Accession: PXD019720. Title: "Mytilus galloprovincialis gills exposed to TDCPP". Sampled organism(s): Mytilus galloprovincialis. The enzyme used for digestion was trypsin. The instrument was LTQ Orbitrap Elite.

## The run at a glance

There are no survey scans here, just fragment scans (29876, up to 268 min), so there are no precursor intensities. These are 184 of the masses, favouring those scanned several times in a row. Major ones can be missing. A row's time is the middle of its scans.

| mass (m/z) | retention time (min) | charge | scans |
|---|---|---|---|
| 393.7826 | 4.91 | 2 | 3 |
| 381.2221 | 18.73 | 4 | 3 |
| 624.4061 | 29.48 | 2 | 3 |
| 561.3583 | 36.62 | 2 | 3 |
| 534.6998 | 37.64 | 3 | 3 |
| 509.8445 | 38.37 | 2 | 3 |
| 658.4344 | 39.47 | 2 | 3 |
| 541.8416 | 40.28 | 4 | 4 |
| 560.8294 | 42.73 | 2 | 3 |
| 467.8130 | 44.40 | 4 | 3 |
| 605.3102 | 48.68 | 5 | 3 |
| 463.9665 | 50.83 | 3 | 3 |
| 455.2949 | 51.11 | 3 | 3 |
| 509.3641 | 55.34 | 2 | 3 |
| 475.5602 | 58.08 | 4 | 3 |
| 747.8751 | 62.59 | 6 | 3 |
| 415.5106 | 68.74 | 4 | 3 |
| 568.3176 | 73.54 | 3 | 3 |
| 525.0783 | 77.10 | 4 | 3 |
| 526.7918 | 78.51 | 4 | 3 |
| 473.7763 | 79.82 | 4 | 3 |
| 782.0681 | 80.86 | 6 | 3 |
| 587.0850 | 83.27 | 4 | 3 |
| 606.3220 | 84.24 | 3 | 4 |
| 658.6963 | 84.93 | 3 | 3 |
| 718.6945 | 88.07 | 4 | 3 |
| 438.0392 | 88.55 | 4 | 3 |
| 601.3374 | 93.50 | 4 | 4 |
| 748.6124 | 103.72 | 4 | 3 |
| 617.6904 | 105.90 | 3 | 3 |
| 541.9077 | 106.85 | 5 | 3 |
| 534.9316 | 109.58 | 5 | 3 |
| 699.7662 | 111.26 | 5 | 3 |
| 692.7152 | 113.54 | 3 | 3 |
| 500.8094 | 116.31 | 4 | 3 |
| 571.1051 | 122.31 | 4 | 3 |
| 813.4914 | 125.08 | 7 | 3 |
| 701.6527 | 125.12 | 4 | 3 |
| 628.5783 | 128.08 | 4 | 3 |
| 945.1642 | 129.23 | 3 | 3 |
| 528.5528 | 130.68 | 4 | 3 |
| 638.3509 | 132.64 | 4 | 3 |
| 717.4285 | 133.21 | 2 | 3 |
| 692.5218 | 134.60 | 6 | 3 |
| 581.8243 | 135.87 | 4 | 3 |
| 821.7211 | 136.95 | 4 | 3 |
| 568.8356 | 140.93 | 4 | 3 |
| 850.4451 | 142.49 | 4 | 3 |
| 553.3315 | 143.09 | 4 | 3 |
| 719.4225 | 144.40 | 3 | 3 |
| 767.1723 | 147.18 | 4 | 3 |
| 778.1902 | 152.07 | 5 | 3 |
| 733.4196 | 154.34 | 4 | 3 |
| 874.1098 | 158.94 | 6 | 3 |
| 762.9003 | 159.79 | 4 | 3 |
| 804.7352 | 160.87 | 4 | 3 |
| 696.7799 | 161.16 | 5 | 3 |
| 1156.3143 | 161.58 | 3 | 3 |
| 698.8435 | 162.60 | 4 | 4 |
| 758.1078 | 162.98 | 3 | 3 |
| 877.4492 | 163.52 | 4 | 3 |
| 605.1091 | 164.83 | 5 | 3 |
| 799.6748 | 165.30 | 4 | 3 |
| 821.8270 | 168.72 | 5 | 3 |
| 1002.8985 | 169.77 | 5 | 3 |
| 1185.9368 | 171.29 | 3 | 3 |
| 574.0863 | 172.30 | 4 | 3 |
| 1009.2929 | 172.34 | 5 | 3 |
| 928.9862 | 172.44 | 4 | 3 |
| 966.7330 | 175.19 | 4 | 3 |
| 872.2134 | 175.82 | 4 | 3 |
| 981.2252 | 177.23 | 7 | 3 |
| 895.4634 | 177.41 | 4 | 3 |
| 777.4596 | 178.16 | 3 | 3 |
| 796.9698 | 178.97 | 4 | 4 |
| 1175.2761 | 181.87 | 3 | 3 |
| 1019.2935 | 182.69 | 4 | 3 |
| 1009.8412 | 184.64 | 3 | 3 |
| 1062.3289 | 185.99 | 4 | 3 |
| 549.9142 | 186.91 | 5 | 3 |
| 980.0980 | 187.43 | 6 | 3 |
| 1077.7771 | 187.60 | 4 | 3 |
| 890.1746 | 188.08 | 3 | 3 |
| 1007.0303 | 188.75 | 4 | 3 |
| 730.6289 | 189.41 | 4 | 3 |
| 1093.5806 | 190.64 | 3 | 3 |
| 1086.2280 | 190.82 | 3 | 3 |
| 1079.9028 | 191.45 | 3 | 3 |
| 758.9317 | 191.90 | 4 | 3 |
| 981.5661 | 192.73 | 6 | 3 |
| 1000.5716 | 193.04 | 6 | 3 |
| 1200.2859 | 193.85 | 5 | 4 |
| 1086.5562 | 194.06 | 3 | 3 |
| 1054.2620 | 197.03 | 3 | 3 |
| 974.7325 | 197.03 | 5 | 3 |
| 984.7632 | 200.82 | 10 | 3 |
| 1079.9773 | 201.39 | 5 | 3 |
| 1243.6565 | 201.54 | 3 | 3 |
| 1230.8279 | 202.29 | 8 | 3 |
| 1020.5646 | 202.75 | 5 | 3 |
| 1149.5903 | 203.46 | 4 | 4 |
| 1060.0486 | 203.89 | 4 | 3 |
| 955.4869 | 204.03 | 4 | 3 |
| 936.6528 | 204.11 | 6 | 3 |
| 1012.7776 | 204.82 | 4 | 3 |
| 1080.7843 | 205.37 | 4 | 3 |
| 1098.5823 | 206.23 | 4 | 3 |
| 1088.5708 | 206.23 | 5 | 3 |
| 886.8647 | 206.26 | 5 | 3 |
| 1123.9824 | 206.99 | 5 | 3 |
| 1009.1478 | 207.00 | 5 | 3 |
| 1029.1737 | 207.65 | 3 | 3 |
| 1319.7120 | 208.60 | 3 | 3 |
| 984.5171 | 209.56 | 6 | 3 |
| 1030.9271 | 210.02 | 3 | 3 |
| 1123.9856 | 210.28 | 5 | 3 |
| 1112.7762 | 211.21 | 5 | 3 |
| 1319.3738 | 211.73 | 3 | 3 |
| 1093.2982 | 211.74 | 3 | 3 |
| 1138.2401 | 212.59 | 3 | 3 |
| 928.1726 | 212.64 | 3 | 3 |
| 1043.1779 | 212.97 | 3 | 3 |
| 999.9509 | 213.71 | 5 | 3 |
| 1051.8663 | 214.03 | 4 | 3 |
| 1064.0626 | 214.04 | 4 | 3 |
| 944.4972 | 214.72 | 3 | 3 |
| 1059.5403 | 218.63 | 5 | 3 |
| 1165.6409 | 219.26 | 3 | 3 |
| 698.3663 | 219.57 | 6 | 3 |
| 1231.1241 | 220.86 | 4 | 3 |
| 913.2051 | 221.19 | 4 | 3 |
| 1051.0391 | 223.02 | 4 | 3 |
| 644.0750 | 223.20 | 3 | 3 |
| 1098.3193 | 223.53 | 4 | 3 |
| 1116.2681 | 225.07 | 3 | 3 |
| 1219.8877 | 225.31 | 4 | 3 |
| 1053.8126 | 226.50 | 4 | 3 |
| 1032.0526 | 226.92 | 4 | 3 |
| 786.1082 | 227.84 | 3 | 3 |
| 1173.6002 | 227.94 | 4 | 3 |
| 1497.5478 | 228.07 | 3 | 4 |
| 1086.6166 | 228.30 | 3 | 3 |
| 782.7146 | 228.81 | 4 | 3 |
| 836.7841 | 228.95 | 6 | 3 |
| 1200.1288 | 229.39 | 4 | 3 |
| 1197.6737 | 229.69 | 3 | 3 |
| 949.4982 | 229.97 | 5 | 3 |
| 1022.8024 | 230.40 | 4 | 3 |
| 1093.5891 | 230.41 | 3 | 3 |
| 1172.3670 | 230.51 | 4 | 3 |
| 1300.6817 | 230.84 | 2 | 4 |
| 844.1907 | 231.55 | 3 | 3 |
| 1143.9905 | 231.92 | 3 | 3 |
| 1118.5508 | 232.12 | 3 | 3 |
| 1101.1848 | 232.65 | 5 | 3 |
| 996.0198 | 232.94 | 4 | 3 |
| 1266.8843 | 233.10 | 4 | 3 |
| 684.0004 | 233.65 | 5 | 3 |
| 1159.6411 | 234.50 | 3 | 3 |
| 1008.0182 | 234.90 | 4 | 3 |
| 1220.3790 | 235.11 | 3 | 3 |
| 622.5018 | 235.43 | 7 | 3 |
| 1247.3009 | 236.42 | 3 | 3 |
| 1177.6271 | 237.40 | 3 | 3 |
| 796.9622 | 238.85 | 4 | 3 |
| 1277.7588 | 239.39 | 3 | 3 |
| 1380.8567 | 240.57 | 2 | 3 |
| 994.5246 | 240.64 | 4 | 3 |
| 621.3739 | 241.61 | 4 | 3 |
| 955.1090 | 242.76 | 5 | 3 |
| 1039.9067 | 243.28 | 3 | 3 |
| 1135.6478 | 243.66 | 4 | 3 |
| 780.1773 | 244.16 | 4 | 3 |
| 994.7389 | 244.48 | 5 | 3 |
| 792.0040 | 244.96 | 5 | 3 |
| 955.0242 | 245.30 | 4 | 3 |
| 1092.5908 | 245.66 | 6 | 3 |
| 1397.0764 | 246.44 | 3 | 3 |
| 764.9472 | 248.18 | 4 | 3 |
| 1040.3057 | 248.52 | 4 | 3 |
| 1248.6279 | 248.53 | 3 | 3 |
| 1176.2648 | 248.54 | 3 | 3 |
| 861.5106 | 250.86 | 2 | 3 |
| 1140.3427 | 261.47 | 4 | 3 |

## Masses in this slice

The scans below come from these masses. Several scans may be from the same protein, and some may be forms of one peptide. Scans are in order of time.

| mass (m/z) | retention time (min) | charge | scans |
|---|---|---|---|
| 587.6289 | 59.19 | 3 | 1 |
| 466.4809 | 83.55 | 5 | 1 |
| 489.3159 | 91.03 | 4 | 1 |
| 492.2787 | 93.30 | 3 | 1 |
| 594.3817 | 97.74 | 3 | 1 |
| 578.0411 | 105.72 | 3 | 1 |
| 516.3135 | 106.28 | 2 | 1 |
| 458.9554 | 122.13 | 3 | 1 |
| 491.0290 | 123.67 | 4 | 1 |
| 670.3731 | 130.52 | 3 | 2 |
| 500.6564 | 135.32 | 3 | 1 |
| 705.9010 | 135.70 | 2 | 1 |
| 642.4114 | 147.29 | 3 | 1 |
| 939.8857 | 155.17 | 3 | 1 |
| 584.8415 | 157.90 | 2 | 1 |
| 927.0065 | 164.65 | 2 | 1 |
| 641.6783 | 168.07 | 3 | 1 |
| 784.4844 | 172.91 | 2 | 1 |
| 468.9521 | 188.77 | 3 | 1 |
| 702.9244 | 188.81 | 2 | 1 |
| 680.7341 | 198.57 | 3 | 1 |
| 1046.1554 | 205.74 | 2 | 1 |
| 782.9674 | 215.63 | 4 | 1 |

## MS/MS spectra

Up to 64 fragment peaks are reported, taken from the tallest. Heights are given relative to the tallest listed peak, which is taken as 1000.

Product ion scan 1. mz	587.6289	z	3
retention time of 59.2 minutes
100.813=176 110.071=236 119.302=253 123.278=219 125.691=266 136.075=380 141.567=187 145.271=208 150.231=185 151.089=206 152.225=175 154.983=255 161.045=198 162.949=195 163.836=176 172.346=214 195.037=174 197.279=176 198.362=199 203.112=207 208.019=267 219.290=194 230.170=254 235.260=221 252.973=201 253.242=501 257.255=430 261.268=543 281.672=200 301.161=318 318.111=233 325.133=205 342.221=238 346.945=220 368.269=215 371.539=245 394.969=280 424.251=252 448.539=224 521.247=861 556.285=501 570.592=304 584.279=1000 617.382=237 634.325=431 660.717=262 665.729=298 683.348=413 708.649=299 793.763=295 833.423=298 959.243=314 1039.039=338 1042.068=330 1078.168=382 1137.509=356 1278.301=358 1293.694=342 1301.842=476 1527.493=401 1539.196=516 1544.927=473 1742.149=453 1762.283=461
Fragment annotation:
y3 +S[-18.0106]GR 301.161
y5 +GY 521.247
y6 +L 634.325
y8 +AQ 833.423
b2 +[+229.1629]-HG 424.251
b3 +C[+57.0215] 584.279
b4 +V 683.348
a3 556.285
Imm-H 110.071
Imm-Y 136.075
whole tag 230.170
Assignment: [+229.1629]-HGC[+57.0215]VSGTAQLGYS[-18.0106]GR
Reliability: fairly confident
Other candidates: none found

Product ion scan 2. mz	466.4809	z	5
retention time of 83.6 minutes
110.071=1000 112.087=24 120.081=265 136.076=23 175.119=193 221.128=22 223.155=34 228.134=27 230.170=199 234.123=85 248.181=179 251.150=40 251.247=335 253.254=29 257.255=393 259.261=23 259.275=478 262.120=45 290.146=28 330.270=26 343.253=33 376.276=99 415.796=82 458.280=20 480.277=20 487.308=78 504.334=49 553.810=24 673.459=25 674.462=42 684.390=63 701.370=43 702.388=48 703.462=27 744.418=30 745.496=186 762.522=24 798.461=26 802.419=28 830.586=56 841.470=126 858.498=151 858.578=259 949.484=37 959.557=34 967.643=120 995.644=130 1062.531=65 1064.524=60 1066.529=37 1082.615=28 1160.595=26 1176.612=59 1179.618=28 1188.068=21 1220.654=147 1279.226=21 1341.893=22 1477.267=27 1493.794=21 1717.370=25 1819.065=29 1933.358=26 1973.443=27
Fragment annotation:
y1 +R 175.119
y2 +D 290.146
y5 +PNK[+229.1629] 858.498
y6 +T 959.557
y6^2 480.277
y7^2 +F 553.810
y8 +N 1220.654
b3 +[+229.1629]-K[+229.1629]GT 745.496
b4 +I 858.578
b5 +H 995.644
y4-17 744.418
y5-17 841.470
a4 830.586
a5 967.643
int(IH-28) 223.155
int(LN) 228.134
int(NF-28) 234.123
int(IH) 251.150
int(NF) 262.120
int(PNK[+229.1629]D) 684.390
Imm-H 110.071
Imm-R-17 112.087
Imm-F 120.081
whole tag 230.170
Assignment: [+229.1629]-K[+229.1629]GTIHLNFTPNK[+229.1629]DR
Reliability: confident
Other candidates: none found

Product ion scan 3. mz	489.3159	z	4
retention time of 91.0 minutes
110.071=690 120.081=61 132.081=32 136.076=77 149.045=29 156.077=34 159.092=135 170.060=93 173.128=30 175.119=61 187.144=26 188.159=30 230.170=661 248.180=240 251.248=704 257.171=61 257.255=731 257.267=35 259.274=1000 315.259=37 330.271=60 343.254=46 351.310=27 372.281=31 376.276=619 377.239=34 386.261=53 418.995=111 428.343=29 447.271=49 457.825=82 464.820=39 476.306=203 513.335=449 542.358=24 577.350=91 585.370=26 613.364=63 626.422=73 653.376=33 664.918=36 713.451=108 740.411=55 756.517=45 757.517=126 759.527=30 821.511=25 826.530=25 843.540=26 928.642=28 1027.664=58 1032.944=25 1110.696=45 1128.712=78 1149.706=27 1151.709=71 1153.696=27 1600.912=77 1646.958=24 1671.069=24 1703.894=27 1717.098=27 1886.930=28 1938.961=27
Fragment annotation:
y1 +K[+229.1629] 376.276
y2 +H 513.335
y2^2 257.171
y3 +L 626.422
y4 +S 713.451
y5 +L 826.530
b3 +[+229.1629]-K[+229.1629]QQ 843.540
b5 +IA 1027.664
b6 +T 1128.712
b8^2 +LS 664.918
b6-18 1110.696
Imm-H 110.071
whole tag 230.170
Assignment: [+229.1629]-K[+229.1629]QQIATLSLHK[+229.1629]
Reliability: confident
Other candidates: none found

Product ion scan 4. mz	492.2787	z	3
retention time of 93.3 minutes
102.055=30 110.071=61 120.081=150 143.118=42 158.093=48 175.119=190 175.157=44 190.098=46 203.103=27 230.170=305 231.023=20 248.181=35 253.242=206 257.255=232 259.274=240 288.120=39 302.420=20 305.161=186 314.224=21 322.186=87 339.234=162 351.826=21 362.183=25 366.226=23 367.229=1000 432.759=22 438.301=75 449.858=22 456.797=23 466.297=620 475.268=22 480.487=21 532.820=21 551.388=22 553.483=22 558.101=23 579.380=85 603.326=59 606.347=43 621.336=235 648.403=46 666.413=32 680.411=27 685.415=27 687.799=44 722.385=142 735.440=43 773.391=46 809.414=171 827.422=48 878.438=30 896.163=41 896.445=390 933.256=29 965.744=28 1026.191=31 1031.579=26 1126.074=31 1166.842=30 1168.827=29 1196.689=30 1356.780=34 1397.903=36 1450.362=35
Fragment annotation:
y1 +R 175.119
y2 +F 322.186
y5 +EGI 621.336
y6 +T 722.385
y7 +S 809.414
y8 +S 896.445
b1 +[+229.1629]-H 367.229
b2 +V 466.297
b3 +L 579.380
b4 +S 666.413
y1-17 158.093
y2-17 305.161
y4-17 475.268
y5-18 603.326
y8-18 878.438
b4-18 648.403
b5-18 735.440
a1 339.234
a2 438.301
a3 551.388
int(TEG) 288.120
Imm-E 102.055
Imm-H 110.071
Imm-F 120.081
whole tag 230.170
Assignment: [+229.1629]-HVLSSTEGIFR
Reliability: confident
Other candidates: none found

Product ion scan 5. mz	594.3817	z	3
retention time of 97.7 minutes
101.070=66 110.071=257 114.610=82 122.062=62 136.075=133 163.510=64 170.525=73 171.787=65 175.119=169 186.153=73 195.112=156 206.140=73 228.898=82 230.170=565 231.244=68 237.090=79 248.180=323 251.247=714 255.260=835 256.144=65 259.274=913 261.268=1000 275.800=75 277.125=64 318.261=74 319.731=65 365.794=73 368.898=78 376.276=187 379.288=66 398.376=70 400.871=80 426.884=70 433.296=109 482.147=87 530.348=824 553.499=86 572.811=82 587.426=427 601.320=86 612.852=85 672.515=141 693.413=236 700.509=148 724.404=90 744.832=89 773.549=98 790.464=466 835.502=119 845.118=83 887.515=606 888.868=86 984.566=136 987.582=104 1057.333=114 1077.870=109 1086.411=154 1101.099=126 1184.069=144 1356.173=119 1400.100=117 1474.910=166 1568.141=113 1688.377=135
Fragment annotation:
y1 +K[+229.1629] 376.276
y2 +G 433.296
y3 +P 530.348
y4 +Y 693.413
y5 +P 790.464
y6 +P 887.515
y7 +P 984.566
b1 +[+229.1629]-K[+229.1629] 587.426
b2 +I 700.509
a2 672.515
Imm-Y 136.075
whole tag 230.170
Assignment: [+229.1629]-K[+229.1629]IPPPPYPGK[+229.1629]
Reliability: confident
Other candidates: none found

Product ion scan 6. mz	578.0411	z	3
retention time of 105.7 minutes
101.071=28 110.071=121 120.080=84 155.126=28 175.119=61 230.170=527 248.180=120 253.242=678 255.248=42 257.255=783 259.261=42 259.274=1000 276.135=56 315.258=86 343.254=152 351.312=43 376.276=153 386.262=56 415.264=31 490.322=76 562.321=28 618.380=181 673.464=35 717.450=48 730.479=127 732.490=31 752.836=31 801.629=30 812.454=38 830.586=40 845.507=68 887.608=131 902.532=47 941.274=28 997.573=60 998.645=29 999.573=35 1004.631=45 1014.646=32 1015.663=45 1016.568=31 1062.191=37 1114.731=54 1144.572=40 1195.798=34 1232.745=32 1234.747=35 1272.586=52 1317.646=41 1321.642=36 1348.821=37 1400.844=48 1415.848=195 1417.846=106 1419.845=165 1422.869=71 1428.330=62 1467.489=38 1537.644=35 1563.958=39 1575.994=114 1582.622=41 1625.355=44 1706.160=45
Fragment annotation:
y1 +K[+229.1629] 376.276
y3 +PK[+229.1629] 830.586
y4 +G 887.608
y5 +Q 1015.663
y6 +V 1114.731
b1 +[+229.1629]-L 343.254
b2 +F 490.322
b3 +Q 618.380
b4 +V 717.450
b5 +Q 845.507
b6 +G 902.532
b7 +P 999.573
y5-17 998.645
a1 315.258
Imm-Q 101.071
Imm-F 120.080
whole tag 230.170
Assignment: [+229.1629]-LFQVQGPK[+229.1629]K[+229.1629]
Reliability: confident
Other candidates: none found

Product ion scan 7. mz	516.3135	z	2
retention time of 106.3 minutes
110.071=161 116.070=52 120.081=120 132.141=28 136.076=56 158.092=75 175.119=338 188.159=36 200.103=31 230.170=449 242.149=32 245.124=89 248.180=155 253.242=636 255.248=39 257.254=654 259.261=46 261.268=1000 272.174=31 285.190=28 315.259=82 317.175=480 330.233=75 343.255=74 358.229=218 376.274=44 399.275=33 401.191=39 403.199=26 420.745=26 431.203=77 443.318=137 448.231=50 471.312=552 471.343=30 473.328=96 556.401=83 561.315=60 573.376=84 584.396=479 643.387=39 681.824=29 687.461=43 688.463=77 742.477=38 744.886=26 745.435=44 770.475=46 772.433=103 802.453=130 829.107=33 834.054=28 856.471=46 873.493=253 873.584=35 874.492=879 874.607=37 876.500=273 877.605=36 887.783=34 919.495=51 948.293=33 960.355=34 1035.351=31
Fragment annotation:
y1 +R 175.119
y3 +WS 448.231
y4 +L 561.315
y6 +AI 745.435
b2 +[+229.1629]-GA 358.229
b3 +I 471.312
b4 +L 584.396
b5 +W 770.475
y1-17 158.092
y2-17 245.124
y3-17 431.203
a2 330.233
a3 443.318
a4 556.401
a5 742.477
whole tag 230.170
Assignment: [+229.1629]-GAILWSR
Reliability: confident
Other candidates: none found

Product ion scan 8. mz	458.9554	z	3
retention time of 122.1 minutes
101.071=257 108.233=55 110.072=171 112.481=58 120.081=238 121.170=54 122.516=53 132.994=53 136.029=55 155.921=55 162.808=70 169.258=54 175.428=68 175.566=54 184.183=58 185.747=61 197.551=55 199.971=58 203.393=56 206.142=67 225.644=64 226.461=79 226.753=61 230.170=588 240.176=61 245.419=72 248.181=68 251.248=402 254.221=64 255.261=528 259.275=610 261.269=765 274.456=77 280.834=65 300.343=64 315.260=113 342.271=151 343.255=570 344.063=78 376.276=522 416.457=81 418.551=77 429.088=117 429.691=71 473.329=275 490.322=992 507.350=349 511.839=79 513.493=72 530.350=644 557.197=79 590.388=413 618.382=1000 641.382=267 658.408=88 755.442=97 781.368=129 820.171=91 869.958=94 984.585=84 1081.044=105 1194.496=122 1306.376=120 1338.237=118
Against scan 6, this peptide measures about 357.26 Da lighter. The peaks in common include scan 6's b1, b2, b3 and y1. Moved by the same mass: scan 6's y3 to 473.329 (y2 here), y4 to 530.350 (y3 here), y5 to 658.408 (y4 here).
Fragment annotation:
y1 +K[+229.1629] 376.276
y2 +P 473.329
y3 +G 530.350
y4 +Q 658.408
b1 +[+229.1629]-L 343.255
b2 +F 490.322
b3 +Q 618.382
y4-17 641.382
a1 315.260
a3 590.388
Imm-Q 101.071
Imm-F 120.081
whole tag 230.170
Assignment: [+229.1629]-LFQVQGPK[+229.1629]
Reliability: confident
Other candidates: none found

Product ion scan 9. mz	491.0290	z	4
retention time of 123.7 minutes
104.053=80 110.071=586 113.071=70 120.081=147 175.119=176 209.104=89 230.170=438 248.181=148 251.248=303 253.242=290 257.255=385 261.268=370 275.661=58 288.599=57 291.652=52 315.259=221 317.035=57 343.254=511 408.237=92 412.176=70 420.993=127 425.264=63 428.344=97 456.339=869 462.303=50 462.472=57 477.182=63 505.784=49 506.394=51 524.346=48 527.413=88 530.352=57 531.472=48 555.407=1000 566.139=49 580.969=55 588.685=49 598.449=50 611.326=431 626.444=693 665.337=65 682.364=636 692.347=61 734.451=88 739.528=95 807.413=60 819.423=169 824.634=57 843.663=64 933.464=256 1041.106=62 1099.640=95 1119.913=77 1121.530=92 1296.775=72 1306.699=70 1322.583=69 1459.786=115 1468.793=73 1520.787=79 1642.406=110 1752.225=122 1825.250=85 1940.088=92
Fragment annotation:
y1 +R 175.119
y3 +HL 425.264
y5 +GE 611.326
y6 +A 682.364
y7 +H 819.423
y8 +N 933.464
y10 +GM 1121.530
b1 +[+229.1629]-L 343.254
b2 +L 456.339
b3 +V 555.407
b4 +A 626.444
b5 +L 739.528
y3-17 408.237
y6-17 665.337
a1 315.259
a2 428.344
a3 527.413
a4 598.449
int(HA) 209.104
Imm-M 104.053
Imm-H 110.071
whole tag 230.170
Assignment: [+229.1629]-LLVALTGMNHAGEHLR
Reliability: confident
Other candidates: none found

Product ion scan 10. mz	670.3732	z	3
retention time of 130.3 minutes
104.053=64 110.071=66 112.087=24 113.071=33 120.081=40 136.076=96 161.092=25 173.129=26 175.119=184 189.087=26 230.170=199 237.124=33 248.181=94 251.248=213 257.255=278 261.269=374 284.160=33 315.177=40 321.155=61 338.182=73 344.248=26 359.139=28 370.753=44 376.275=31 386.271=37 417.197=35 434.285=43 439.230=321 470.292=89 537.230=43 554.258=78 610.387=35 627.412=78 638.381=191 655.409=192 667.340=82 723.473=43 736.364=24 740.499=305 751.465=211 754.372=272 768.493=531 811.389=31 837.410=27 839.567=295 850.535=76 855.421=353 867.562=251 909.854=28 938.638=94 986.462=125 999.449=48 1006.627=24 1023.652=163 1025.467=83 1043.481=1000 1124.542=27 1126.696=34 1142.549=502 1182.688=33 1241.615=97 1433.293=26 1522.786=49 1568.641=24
Fragment annotation:
y1 +R 175.119
y2 +Y 338.182
y3 +T 439.230
y4 +D 554.258
y5 +L 667.340
y6 +S 754.372
y7 +T 855.421
y8 +M 986.462
y9 +G 1043.481
y10 +V 1142.549
y11 +V 1241.615
y14 +PAL 1522.786
b1 +[+229.1629]-R 386.271
b4 +TPA 655.409
b5 +L 768.493
b6 +V 867.562
b6^2 434.285
b8 +VG 1023.652
y2-17 321.155
y4-17 537.230
y6-18 736.364
y7-18 837.410
y9-18 1025.467
y10-18 1124.542
b2-17 470.292
b4-17 638.381
b5-17 751.465
b6-17 850.535
b8-17 1006.627
a4 627.412
a5 740.499
a6 839.567
int(TS-28) 161.092
int(TS) 189.087
int(TSLD) 417.197
Imm-M 104.053
Imm-R-17 112.087
Imm-Y 136.076
whole tag 230.170
Assignment: [+229.1629]-RTPALVVGMTSLDTYR
Reliability: confident
Other candidates: none found

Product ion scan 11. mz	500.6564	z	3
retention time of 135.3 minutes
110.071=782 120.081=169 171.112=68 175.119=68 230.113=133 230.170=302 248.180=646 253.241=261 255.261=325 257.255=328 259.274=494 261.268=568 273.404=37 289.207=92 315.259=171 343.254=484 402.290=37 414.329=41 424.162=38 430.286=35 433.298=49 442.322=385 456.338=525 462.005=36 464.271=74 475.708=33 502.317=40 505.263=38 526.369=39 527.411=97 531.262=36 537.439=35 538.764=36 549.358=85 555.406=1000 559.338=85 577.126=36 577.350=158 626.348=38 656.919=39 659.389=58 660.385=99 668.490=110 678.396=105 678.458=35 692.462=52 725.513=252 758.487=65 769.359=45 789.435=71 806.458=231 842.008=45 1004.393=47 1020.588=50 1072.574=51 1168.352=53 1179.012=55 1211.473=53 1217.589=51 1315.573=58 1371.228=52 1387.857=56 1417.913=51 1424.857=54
Fragment annotation:
y2 +GK[+229.1629] 433.298
y4 +GS 577.350
y5 +T 678.396
b1 +[+229.1629]-I 343.254
b2 +V 442.322
b3 +L 555.406
b4 +L 668.490
b5 +G 725.513
y3-18 502.317
y4-18 559.338
y5-18 660.385
a1 315.259
a2 414.329
a3 527.411
whole tag 230.170
Assignment: [+229.1629]-IVLLGPTGSGK[+229.1629]
Reliability: confident
Other candidates: none found

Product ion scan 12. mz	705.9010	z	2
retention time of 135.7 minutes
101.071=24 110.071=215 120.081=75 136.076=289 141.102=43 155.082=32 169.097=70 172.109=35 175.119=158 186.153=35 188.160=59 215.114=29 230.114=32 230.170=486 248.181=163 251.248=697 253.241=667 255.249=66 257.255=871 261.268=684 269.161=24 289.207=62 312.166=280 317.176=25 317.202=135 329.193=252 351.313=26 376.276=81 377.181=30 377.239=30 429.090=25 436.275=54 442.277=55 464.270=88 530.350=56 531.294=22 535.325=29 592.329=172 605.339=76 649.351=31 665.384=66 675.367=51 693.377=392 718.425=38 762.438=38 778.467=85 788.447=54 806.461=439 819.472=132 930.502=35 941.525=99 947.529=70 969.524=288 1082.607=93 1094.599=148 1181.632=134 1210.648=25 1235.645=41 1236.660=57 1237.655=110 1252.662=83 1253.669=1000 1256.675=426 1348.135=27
Fragment annotation:
y1 +R 175.119
y3 +PG 329.193
y4 +L 442.277
y5 +Y 605.339
y6 +L 718.425
y7 +T 819.472
y8 +Q 947.529
y9 +F 1094.599
b1 +[+229.1629]-S 317.202
b2 +F 464.270
b3 +Q 592.329
b4 +T 693.377
b5 +L 806.461
b6 +Y 969.524
b7 +L 1082.607
y2-17 215.114
y3-17 312.166
y8-17 930.502
b4-18 675.367
b5-18 788.447
a1 289.207
a2 436.275
a4 665.384
a5 778.467
a6 941.525
int(FQT) 377.181
Imm-Q 101.071
Imm-F 120.081
Imm-Y 136.076
whole tag 230.170
Assignment: [+229.1629]-SFQTLYLPGR
Reliability: confident
Other candidates: none found

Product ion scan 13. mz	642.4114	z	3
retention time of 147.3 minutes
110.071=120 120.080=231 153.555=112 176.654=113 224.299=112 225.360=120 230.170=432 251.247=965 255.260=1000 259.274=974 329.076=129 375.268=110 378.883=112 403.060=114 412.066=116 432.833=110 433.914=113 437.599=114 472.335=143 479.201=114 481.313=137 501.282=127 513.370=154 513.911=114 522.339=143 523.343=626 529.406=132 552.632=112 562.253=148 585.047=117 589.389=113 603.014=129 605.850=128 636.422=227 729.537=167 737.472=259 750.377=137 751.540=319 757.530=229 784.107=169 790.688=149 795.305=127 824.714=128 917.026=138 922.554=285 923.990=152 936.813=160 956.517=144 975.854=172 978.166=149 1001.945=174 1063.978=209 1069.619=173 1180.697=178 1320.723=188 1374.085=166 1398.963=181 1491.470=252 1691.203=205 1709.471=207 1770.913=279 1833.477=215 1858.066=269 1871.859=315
Fragment annotation:
y2 +FK[+229.1629] 523.343
y3 +L 636.422
y4 +T 737.472
y6 +AN 922.554
y7 +F 1069.619
b3 +[+229.1629]-K[+229.1629]GI 757.530
a3 729.537
Imm-F 120.080
whole tag 230.170
Assignment: [+229.1629]-K[+229.1629]GIVFANTLFK[+229.1629]
Reliability: confident
Other candidates: none found

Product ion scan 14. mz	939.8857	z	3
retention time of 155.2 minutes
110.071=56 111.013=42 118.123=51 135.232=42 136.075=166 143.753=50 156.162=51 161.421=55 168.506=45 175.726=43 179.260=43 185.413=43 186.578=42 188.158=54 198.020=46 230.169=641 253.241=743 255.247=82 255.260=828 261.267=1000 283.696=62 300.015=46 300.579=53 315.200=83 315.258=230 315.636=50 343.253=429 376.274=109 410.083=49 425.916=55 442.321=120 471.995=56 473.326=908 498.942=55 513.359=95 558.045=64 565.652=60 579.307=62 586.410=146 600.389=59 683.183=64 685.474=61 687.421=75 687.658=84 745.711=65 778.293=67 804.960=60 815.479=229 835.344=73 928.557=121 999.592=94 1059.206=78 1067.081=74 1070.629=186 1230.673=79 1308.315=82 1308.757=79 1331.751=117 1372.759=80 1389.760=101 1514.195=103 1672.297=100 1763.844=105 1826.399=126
Fragment annotation:
y1 +K[+229.1629] 376.274
y2 +P 473.326
y3 +L 586.410
y4 +V 685.474
b1 +[+229.1629]-L 343.253
b2 +V 442.321
b3 +A 513.359
b4 +S 600.389
b5 +S 687.421
b6 +Q 815.479
b7 +L 928.557
b8 +A 999.592
b9 +A 1070.629
b18^2 1067.081
a1 315.258
Imm-Y 136.075
whole tag 230.169
Assignment: [+229.1629]-LVASSQLAAYRPQGVQAYVLPK[+229.1629]
Reliability: confident
Other candidates: none found

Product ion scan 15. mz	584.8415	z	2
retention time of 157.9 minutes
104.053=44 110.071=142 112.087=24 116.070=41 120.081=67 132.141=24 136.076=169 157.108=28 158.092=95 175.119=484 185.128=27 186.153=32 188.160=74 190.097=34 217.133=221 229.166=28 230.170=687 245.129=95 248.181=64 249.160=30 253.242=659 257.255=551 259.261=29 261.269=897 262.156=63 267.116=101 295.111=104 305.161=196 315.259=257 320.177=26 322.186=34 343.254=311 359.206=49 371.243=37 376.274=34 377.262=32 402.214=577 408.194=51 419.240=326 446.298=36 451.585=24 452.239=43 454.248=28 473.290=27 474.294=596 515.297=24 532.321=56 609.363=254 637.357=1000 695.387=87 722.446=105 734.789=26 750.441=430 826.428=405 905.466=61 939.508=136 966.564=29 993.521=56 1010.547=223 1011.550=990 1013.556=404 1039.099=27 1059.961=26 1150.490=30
Fragment annotation:
y1 +R 175.119
y2 +F 322.186
y3 +P 419.240
y4 +I 532.321
y5 +Y 695.387
y6 +M 826.428
b1 +[+229.1629]-I 343.254
b2 +M 474.294
b3 +Y 637.357
b4 +I 750.441
y1-18 157.108
y1-17 158.092
y2-17 305.161
y3-17 402.214
y4-17 515.297
a1 315.259
a2 446.298
a3 609.363
a4 722.446
int(PF-28) 217.133
int(PF) 245.129
int(MY-28) 267.116
int(MY) 295.111
int(MYI) 408.194
Imm-M 104.053
Imm-R-17 112.087
Imm-F 120.081
Imm-Y 136.076
whole tag 230.170
Assignment: [+229.1629]-IMYIPFR
Reliability: fairly confident
Other candidates: none found

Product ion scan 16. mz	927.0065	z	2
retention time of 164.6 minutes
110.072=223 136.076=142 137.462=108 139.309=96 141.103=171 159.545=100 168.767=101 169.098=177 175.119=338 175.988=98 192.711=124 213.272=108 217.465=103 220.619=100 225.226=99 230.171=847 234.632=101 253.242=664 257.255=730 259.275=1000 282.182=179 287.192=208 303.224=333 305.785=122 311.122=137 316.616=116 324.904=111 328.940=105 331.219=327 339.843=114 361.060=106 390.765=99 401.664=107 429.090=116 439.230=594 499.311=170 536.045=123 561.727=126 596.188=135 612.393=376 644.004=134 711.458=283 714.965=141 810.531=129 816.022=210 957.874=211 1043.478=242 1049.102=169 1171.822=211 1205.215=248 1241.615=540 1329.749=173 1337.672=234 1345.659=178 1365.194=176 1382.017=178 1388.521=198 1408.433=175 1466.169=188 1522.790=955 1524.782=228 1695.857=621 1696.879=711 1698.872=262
Compared with scan 10, this peptide measures about 156.10 Da lighter. Shared peaks include that scan's y1, y3, y9, y11 and y14. Moved by the same mass: that scan's b4 to 499.311 (b3 here), b5 to 612.393 (b4 here), b6 to 711.458 (b5 here).
Fragment annotation:
y1 +R 175.119
y3 +TY 439.230
y9 1043.478
y11 +VV 1241.615
y14 +PAL 1522.790
b1 +[+229.1629]-T 331.219
b3 +PA 499.311
b4 +L 612.393
b5 +V 711.458
b6 +V 810.531
y12-17 1337.672
a1 303.224
int(PAL) 282.182
Imm-Y 136.076
whole tag 230.171
Assignment: [+229.1629]-TPALVVGMTSLDTYR
Reliability: confident
Other candidates: none found

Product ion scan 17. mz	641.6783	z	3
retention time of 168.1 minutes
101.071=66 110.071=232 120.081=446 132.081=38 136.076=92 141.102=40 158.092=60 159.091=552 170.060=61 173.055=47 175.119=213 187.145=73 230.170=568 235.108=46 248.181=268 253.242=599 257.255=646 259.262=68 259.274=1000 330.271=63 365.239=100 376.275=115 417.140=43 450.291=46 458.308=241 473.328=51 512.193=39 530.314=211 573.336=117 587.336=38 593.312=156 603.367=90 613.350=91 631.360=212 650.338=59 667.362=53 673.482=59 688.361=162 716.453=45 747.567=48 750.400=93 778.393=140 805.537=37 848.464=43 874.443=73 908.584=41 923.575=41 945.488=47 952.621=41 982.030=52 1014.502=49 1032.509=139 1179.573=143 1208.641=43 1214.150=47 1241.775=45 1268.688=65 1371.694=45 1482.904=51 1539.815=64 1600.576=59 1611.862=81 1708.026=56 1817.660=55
Fragment annotation:
y1 +R 175.119
y4 +GII 458.308
y5 +D 573.336
y6 +D 688.361
y7 +W 874.443
y9 +SA 1032.509
y10 +F 1179.573
b2 +DG 173.055
b3 +K[+229.1629] 530.314
b4 +T 631.360
y1-17 158.092
y9-18 1014.502
b4-18 613.350
a4 603.367
int(WDD) 417.140
Imm-F 120.081
Imm-W 159.091
whole tag 230.170
Assignment: DGK[+229.1629]TIFSAWDDGIIR
Reliability: confident
Other candidates: none found

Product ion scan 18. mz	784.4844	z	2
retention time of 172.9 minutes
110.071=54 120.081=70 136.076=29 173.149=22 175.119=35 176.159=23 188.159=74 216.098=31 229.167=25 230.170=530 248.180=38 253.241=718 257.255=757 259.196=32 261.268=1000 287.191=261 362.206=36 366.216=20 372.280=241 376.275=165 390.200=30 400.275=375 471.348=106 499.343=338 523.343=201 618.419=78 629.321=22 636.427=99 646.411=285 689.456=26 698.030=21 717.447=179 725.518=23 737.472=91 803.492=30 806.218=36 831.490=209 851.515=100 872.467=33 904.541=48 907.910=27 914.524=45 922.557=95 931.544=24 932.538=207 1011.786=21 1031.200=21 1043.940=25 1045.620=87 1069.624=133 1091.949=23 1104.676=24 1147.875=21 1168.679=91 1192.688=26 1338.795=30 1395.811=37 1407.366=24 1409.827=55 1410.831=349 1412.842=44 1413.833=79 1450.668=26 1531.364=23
Relative to scan 13, this peptide measures about 357.26 Da lighter. Recurring here: that scan's y2, y3, y4, y6 and y7. Moved by the same mass: that scan's b3 to 400.275 (b2 here).
Fragment annotation:
y1 +K[+229.1629] 376.275
y2 +F 523.343
y3 +L 636.427
y4 +T 737.472
y5 +N 851.515
y6 +A 922.557
y7 +F 1069.624
y8 +V 1168.679
b1 +[+229.1629]-G 287.191
b2 +I 400.275
b3 +V 499.343
b4 +F 646.411
b5 +A 717.447
b6 +N 831.490
b7 +T 932.538
b8 +L 1045.620
b9 +F 1192.688
y3-18 618.419
y6-18 904.541
b7-18 914.524
a1 259.196
a2 372.280
a3 471.348
a5 689.456
a6 803.492
int(NT) 216.098
int(TLF) 362.206
Imm-F 120.081
whole tag 230.170
Assignment: [+229.1629]-GIVFANTLFK[+229.1629]
Reliability: confident
Other candidates: none found

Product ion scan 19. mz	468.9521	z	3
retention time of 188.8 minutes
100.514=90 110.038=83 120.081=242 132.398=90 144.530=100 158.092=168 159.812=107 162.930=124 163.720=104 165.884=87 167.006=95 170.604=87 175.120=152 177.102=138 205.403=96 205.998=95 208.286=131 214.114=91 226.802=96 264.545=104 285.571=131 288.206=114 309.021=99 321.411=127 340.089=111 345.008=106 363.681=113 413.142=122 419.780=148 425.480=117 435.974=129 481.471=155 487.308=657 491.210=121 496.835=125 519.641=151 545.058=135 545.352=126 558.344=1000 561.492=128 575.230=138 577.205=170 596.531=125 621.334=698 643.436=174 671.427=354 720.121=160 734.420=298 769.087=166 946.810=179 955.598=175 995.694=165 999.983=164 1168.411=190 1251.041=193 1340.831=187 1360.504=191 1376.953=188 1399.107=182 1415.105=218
Fragment annotation:
y1 +R 175.120
y2 +L 288.206
y5 +GFE 621.334
y6 +L 734.420
b3 +[+229.1629]-SVA 487.308
b4 +A 558.344
b5 +L 671.427
y1-17 158.092
a5 643.436
Imm-F 120.081
Assignment: [+229.1629]-SVAALLGFELR
Reliability: confident
Other candidates: none found

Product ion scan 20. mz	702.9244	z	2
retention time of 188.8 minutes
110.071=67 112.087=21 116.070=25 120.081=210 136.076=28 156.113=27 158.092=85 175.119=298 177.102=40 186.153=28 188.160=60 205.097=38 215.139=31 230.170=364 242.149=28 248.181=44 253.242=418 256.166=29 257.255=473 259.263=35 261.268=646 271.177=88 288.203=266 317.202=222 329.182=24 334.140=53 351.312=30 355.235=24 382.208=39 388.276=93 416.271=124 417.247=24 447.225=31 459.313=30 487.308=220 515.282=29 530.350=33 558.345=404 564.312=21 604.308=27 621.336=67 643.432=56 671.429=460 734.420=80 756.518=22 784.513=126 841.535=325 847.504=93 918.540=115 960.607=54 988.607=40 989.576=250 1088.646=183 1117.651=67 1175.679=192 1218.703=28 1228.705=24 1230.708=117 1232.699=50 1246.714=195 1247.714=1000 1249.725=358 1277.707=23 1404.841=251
The same neutral mass as scan 19, in a different charge state and at about the same time. The peaks in common include scan 19's b3, b4, b5, y1, y2, y5 and y6.
Fragment annotation:
y1 +R 175.119
y2 +L 288.203
y3 +E 417.247
y4 +F 564.312
y5 +G 621.336
y6 +L 734.420
y7 +L 847.504
y8 +A 918.540
y9 +A 989.576
y10 +V 1088.646
b1 +[+229.1629]-S 317.202
b2 +V 416.271
b3 +A 487.308
b4 +A 558.345
b5 +L 671.429
b6 +L 784.513
b7 +G 841.535
b8 +F 988.607
b9 +E 1117.651
y1-17 158.092
y2-17 271.177
y5-17 604.308
a2 388.276
a3 459.313
a4 530.350
a5 643.432
a6 756.518
a8 960.607
precursor 1404.841
int(GF-28) 177.102
int(GF) 205.097
int(VAA) 242.149
int(AAL) 256.166
int(GFE) 334.140
int(VAAL) 355.235
int(LGFE) 447.225
Imm-R-17 112.087
Imm-F 120.081
whole tag 230.170
Assignment: [+229.1629]-SVAALLGFELR
Reliability: confident
Other candidates: none found

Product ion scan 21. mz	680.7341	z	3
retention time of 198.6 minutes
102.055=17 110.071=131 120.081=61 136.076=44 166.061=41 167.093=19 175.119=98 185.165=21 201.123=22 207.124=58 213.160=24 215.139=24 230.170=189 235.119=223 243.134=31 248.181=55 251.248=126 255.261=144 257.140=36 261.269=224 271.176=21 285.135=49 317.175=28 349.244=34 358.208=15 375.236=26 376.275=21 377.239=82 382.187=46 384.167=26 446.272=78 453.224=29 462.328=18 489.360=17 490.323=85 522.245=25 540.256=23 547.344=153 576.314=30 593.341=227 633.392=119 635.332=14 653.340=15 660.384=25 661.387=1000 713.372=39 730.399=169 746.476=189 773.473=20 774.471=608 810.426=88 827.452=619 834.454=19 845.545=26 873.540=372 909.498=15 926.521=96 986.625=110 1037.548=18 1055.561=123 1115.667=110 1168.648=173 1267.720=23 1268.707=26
Fragment annotation:
y1 +R 175.119
y5 873.540
y6 +I 986.625
y9^2 +DAF 660.384
b1 +[+229.1629]-F 377.239
b6 834.454
a1 349.244
Imm-F 120.081
whole tag 230.170
Assignment: [+229.1629]-FGSVVDAFIPK[+229.1629]PFR via the M+2 peak
Reliability: tentative
Other candidates: none found

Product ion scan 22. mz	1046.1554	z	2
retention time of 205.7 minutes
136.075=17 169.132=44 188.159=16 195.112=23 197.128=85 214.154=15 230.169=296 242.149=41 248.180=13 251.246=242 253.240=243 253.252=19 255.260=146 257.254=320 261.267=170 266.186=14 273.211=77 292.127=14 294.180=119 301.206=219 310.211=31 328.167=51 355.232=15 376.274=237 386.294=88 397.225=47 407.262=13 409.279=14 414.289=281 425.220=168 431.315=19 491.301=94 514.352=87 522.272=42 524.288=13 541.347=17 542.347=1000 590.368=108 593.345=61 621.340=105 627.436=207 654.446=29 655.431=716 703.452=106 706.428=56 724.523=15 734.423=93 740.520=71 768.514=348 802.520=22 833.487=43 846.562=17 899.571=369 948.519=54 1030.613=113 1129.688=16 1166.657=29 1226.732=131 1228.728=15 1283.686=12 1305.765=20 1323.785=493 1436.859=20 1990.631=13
Fragment annotation:
y1 +K[+229.1629] 376.274
y2 +D 491.301
y3 +V 590.368
y4 +I 703.452
y5 +V 802.520
y6 +P 899.571
y7 +M 1030.613
y8 +V 1129.688
y9 +P 1226.732
y10 +P 1323.785
y11 +I 1436.859
b1 +[+229.1629]-A 301.206
b2 +I 414.289
b3 +Q 542.347
b4 +I 655.431
b5 +I 768.514
y10-18 1305.765
a1 273.211
a2 386.294
a3 514.352
a4 627.436
a5 740.520
int(PV-28) 169.132
int(PP) 195.112
int(PV) 197.128
int(IQ-28) 214.154
int(IQ) 242.149
int(PPV) 294.180
int(PVI) 310.211
int(PVM) 328.167
int(IQI) 355.232
int(IPPV) 407.262
int(PVIV) 409.279
int(PPVM) 425.220
int(PPVMP) 522.272
int(PVMPV) 524.288
int(PPVMPV) 621.340
whole tag 230.169
Assignment: [+229.1629]-AIQIIPPVMPVIVDK[+229.1629]
Reliability: confident
Other candidates: none found

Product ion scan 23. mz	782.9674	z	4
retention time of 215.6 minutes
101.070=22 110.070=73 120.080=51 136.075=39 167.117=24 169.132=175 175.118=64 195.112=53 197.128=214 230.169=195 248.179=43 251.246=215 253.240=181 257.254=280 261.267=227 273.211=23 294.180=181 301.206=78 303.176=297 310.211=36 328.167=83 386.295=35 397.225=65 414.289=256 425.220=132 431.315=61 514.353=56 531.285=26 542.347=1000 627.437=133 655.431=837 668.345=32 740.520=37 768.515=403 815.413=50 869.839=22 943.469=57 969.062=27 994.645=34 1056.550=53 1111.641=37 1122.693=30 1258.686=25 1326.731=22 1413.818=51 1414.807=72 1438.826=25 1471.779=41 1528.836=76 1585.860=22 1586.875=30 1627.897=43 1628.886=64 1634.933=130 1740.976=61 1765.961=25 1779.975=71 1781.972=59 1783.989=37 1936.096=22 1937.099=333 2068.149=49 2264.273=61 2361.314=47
Compared with scan 22, this peptide measures about 1037.54 Da heavier. The peaks in common include that scan's b1, b2, b3, b4 and b5. Shifted by that mass: that scan's y1 to 1413.818 (y9 here), y2 to 1528.836 (y10 here), y3 to 1627.897 (y11 here), y4 to 1740.976 (y12 here), y6 to 1937.099 (y14 here).
Fragment annotation:
y1 +R 175.118
y2 +Q 303.176
y4 +LD 531.285
y5 +H 668.345
y6 +F 815.413
y7 +Q 943.469
y8 +I 1056.550
y9 +K[+229.1629] 1413.818
y10 +D 1528.836
y11 +V 1627.897
y12 +I 1740.976
y14 +PV 1937.099
y14^2 969.062
y15 +M 2068.149
y17 +PV 2264.273
y18 +P 2361.314
y22^2 1414.807
b1 +[+229.1629]-A 301.206
b2 +I 414.289
b3 +Q 542.347
b4 +I 655.431
b5 +I 768.515
a1 273.211
a2 386.295
a3 514.353
a4 627.437
a5 740.520
int(PP-28) 167.117
int(PV-28) 169.132
int(PP) 195.112
int(PV) 197.128
int(PPV) 294.180
int(PVI) 310.211
int(PVM) 328.167
int(PPVM) 425.220
Imm-Q 101.070
Imm-H 110.070
Imm-F 120.080
whole tag 230.169
Assignment: [+229.1629]-AIQIIPPVMPVIVDK[+229.1629]IQFHLDQR
Reliability: confident
Other candidates: none found

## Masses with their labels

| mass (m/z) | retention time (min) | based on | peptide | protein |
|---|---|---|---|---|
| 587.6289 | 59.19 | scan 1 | [+229.1629]-HGC[+57.0215]VSGTAQLGYS[-18.0106]GR | a variant or close relative of H-type lectin domain-containing protein (A0A8B6FPI5) |
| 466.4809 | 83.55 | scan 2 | [+229.1629]-K[+229.1629]GTIHLNFTPNK[+229.1629]DR | Nucleolin (A0A8B6CDF0) |
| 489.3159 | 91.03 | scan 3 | [+229.1629]-K[+229.1629]QQIATLSLHK[+229.1629] | Cilia- and flagella-associated protein 52 (A0A8B6F1U6) |
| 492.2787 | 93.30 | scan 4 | [+229.1629]-HVLSSTEGIFR | Beta/gamma crystallin 'Greek key' domain-containing protein (A0A8B6BM26) |
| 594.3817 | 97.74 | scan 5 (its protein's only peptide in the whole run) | [+229.1629]-K[+229.1629]IPPPPYPGK[+229.1629] | Uncharacterized protein (A0A8B6CSX2) (rests on one peptide) |
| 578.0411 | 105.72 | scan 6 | [+229.1629]-LFQVQGPK[+229.1629]K[+229.1629] | Cilia- and flagella-associated protein 52 (A0A8B6F1U6) |
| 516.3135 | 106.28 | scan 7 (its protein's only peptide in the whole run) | [+229.1629]-GAILWSR | Uncharacterized protein (A0A8B6H2K2) (rests on one peptide) |
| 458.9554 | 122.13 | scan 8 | [+229.1629]-LFQVQGPK[+229.1629] | Cilia- and flagella-associated protein 52 (A0A8B6F1U6) |
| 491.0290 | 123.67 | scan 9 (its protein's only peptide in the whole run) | [+229.1629]-LLVALTGMNHAGEHLR | Very long-chain specific acyl-CoA dehydrogenase, mitochondrial (A0A8B6BWA9) (rests on one peptide) |
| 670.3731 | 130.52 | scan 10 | [+229.1629]-RTPALVVGMTSLDTYR | H-type lectin domain-containing protein (A0A8B6FPI5) |
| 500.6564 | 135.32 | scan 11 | [+229.1629]-IVLLGPTGSGK[+229.1629] | Adenylate kinase (A0A8B6H7L7) |
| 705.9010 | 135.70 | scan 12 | [+229.1629]-SFQTLYLPGR | Beta/gamma crystallin 'Greek key' domain-containing protein (A0A8B6BM26) |
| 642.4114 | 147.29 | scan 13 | [+229.1629]-K[+229.1629]GIVFANTLFK[+229.1629] | Cilia- and flagella-associated protein 52 (A0A8B6F1U6) |
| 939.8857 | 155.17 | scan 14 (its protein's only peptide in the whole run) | [+229.1629]-LVASSQLAAYRPQGVQAYVLPK[+229.1629] | Uncharacterized protein (A0A8B6BQZ3) (rests on one peptide) |
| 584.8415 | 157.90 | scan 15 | [+229.1629]-IMYIPFR | H-type lectin domain-containing protein (A0A8B6FPI5) |
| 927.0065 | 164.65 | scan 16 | [+229.1629]-TPALVVGMTSLDTYR | H-type lectin domain-containing protein (A0A8B6FPI5) |
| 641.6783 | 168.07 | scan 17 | DGK[+229.1629]TIFSAWDDGIIR | Cilia- and flagella-associated protein 52 (A0A8B6F1U6) |
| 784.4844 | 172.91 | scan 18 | [+229.1629]-GIVFANTLFK[+229.1629] | Cilia- and flagella-associated protein 52 (A0A8B6F1U6) |
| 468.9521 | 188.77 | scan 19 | [+229.1629]-SVAALLGFELR | Nucleolin (A0A8B6CDF0) |
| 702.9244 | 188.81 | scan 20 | [+229.1629]-SVAALLGFELR | Nucleolin (A0A8B6CDF0) |
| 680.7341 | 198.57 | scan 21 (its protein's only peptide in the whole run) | [+229.1629]-FGSVVDAFIPK[+229.1629]PFR via the M+2 peak (only a guess) | RRM domain-containing protein (A0A8B6CAQ7), if the peptide is right (rests on one peptide) |
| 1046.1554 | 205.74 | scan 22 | [+229.1629]-AIQIIPPVMPVIVDK[+229.1629] | Beta/gamma crystallin 'Greek key' domain-containing protein (A0A8B6BM26) |
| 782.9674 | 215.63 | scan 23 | [+229.1629]-AIQIIPPVMPVIVDK[+229.1629]IQFHLDQR | Beta/gamma crystallin 'Greek key' domain-containing protein (A0A8B6BM26) |

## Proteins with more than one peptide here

- Scans 1, 10, 15 and 16: 4 peptides of H-type lectin domain-containing protein (MGAL_10B084032, A0A8B6FPI5) or of its close relatives.
- Scans 2, 19 and 20: 2 peptides of Nucleolin (MGAL_10B010794, A0A8B6CDF0). These scans cover residues 116-129 and 155-165 of its 837 residues.
- Scans 3, 6, 8, 13, 17 and 18: 6 peptides of Cilia- and flagella-associated protein 52 (MGAL_10B001366, A0A8B6F1U6). These scans cover residues 99-109, 238-246, 427-441 and 551-561 of its 677 residues.
- Scans 4, 12, 22 and 23: 4 peptides of Beta/gamma crystallin 'Greek key' domain-containing protein (MGAL_10B016810, A0A8B6BM26). These scans cover residues 161-181 and 190-212 of its 372 residues.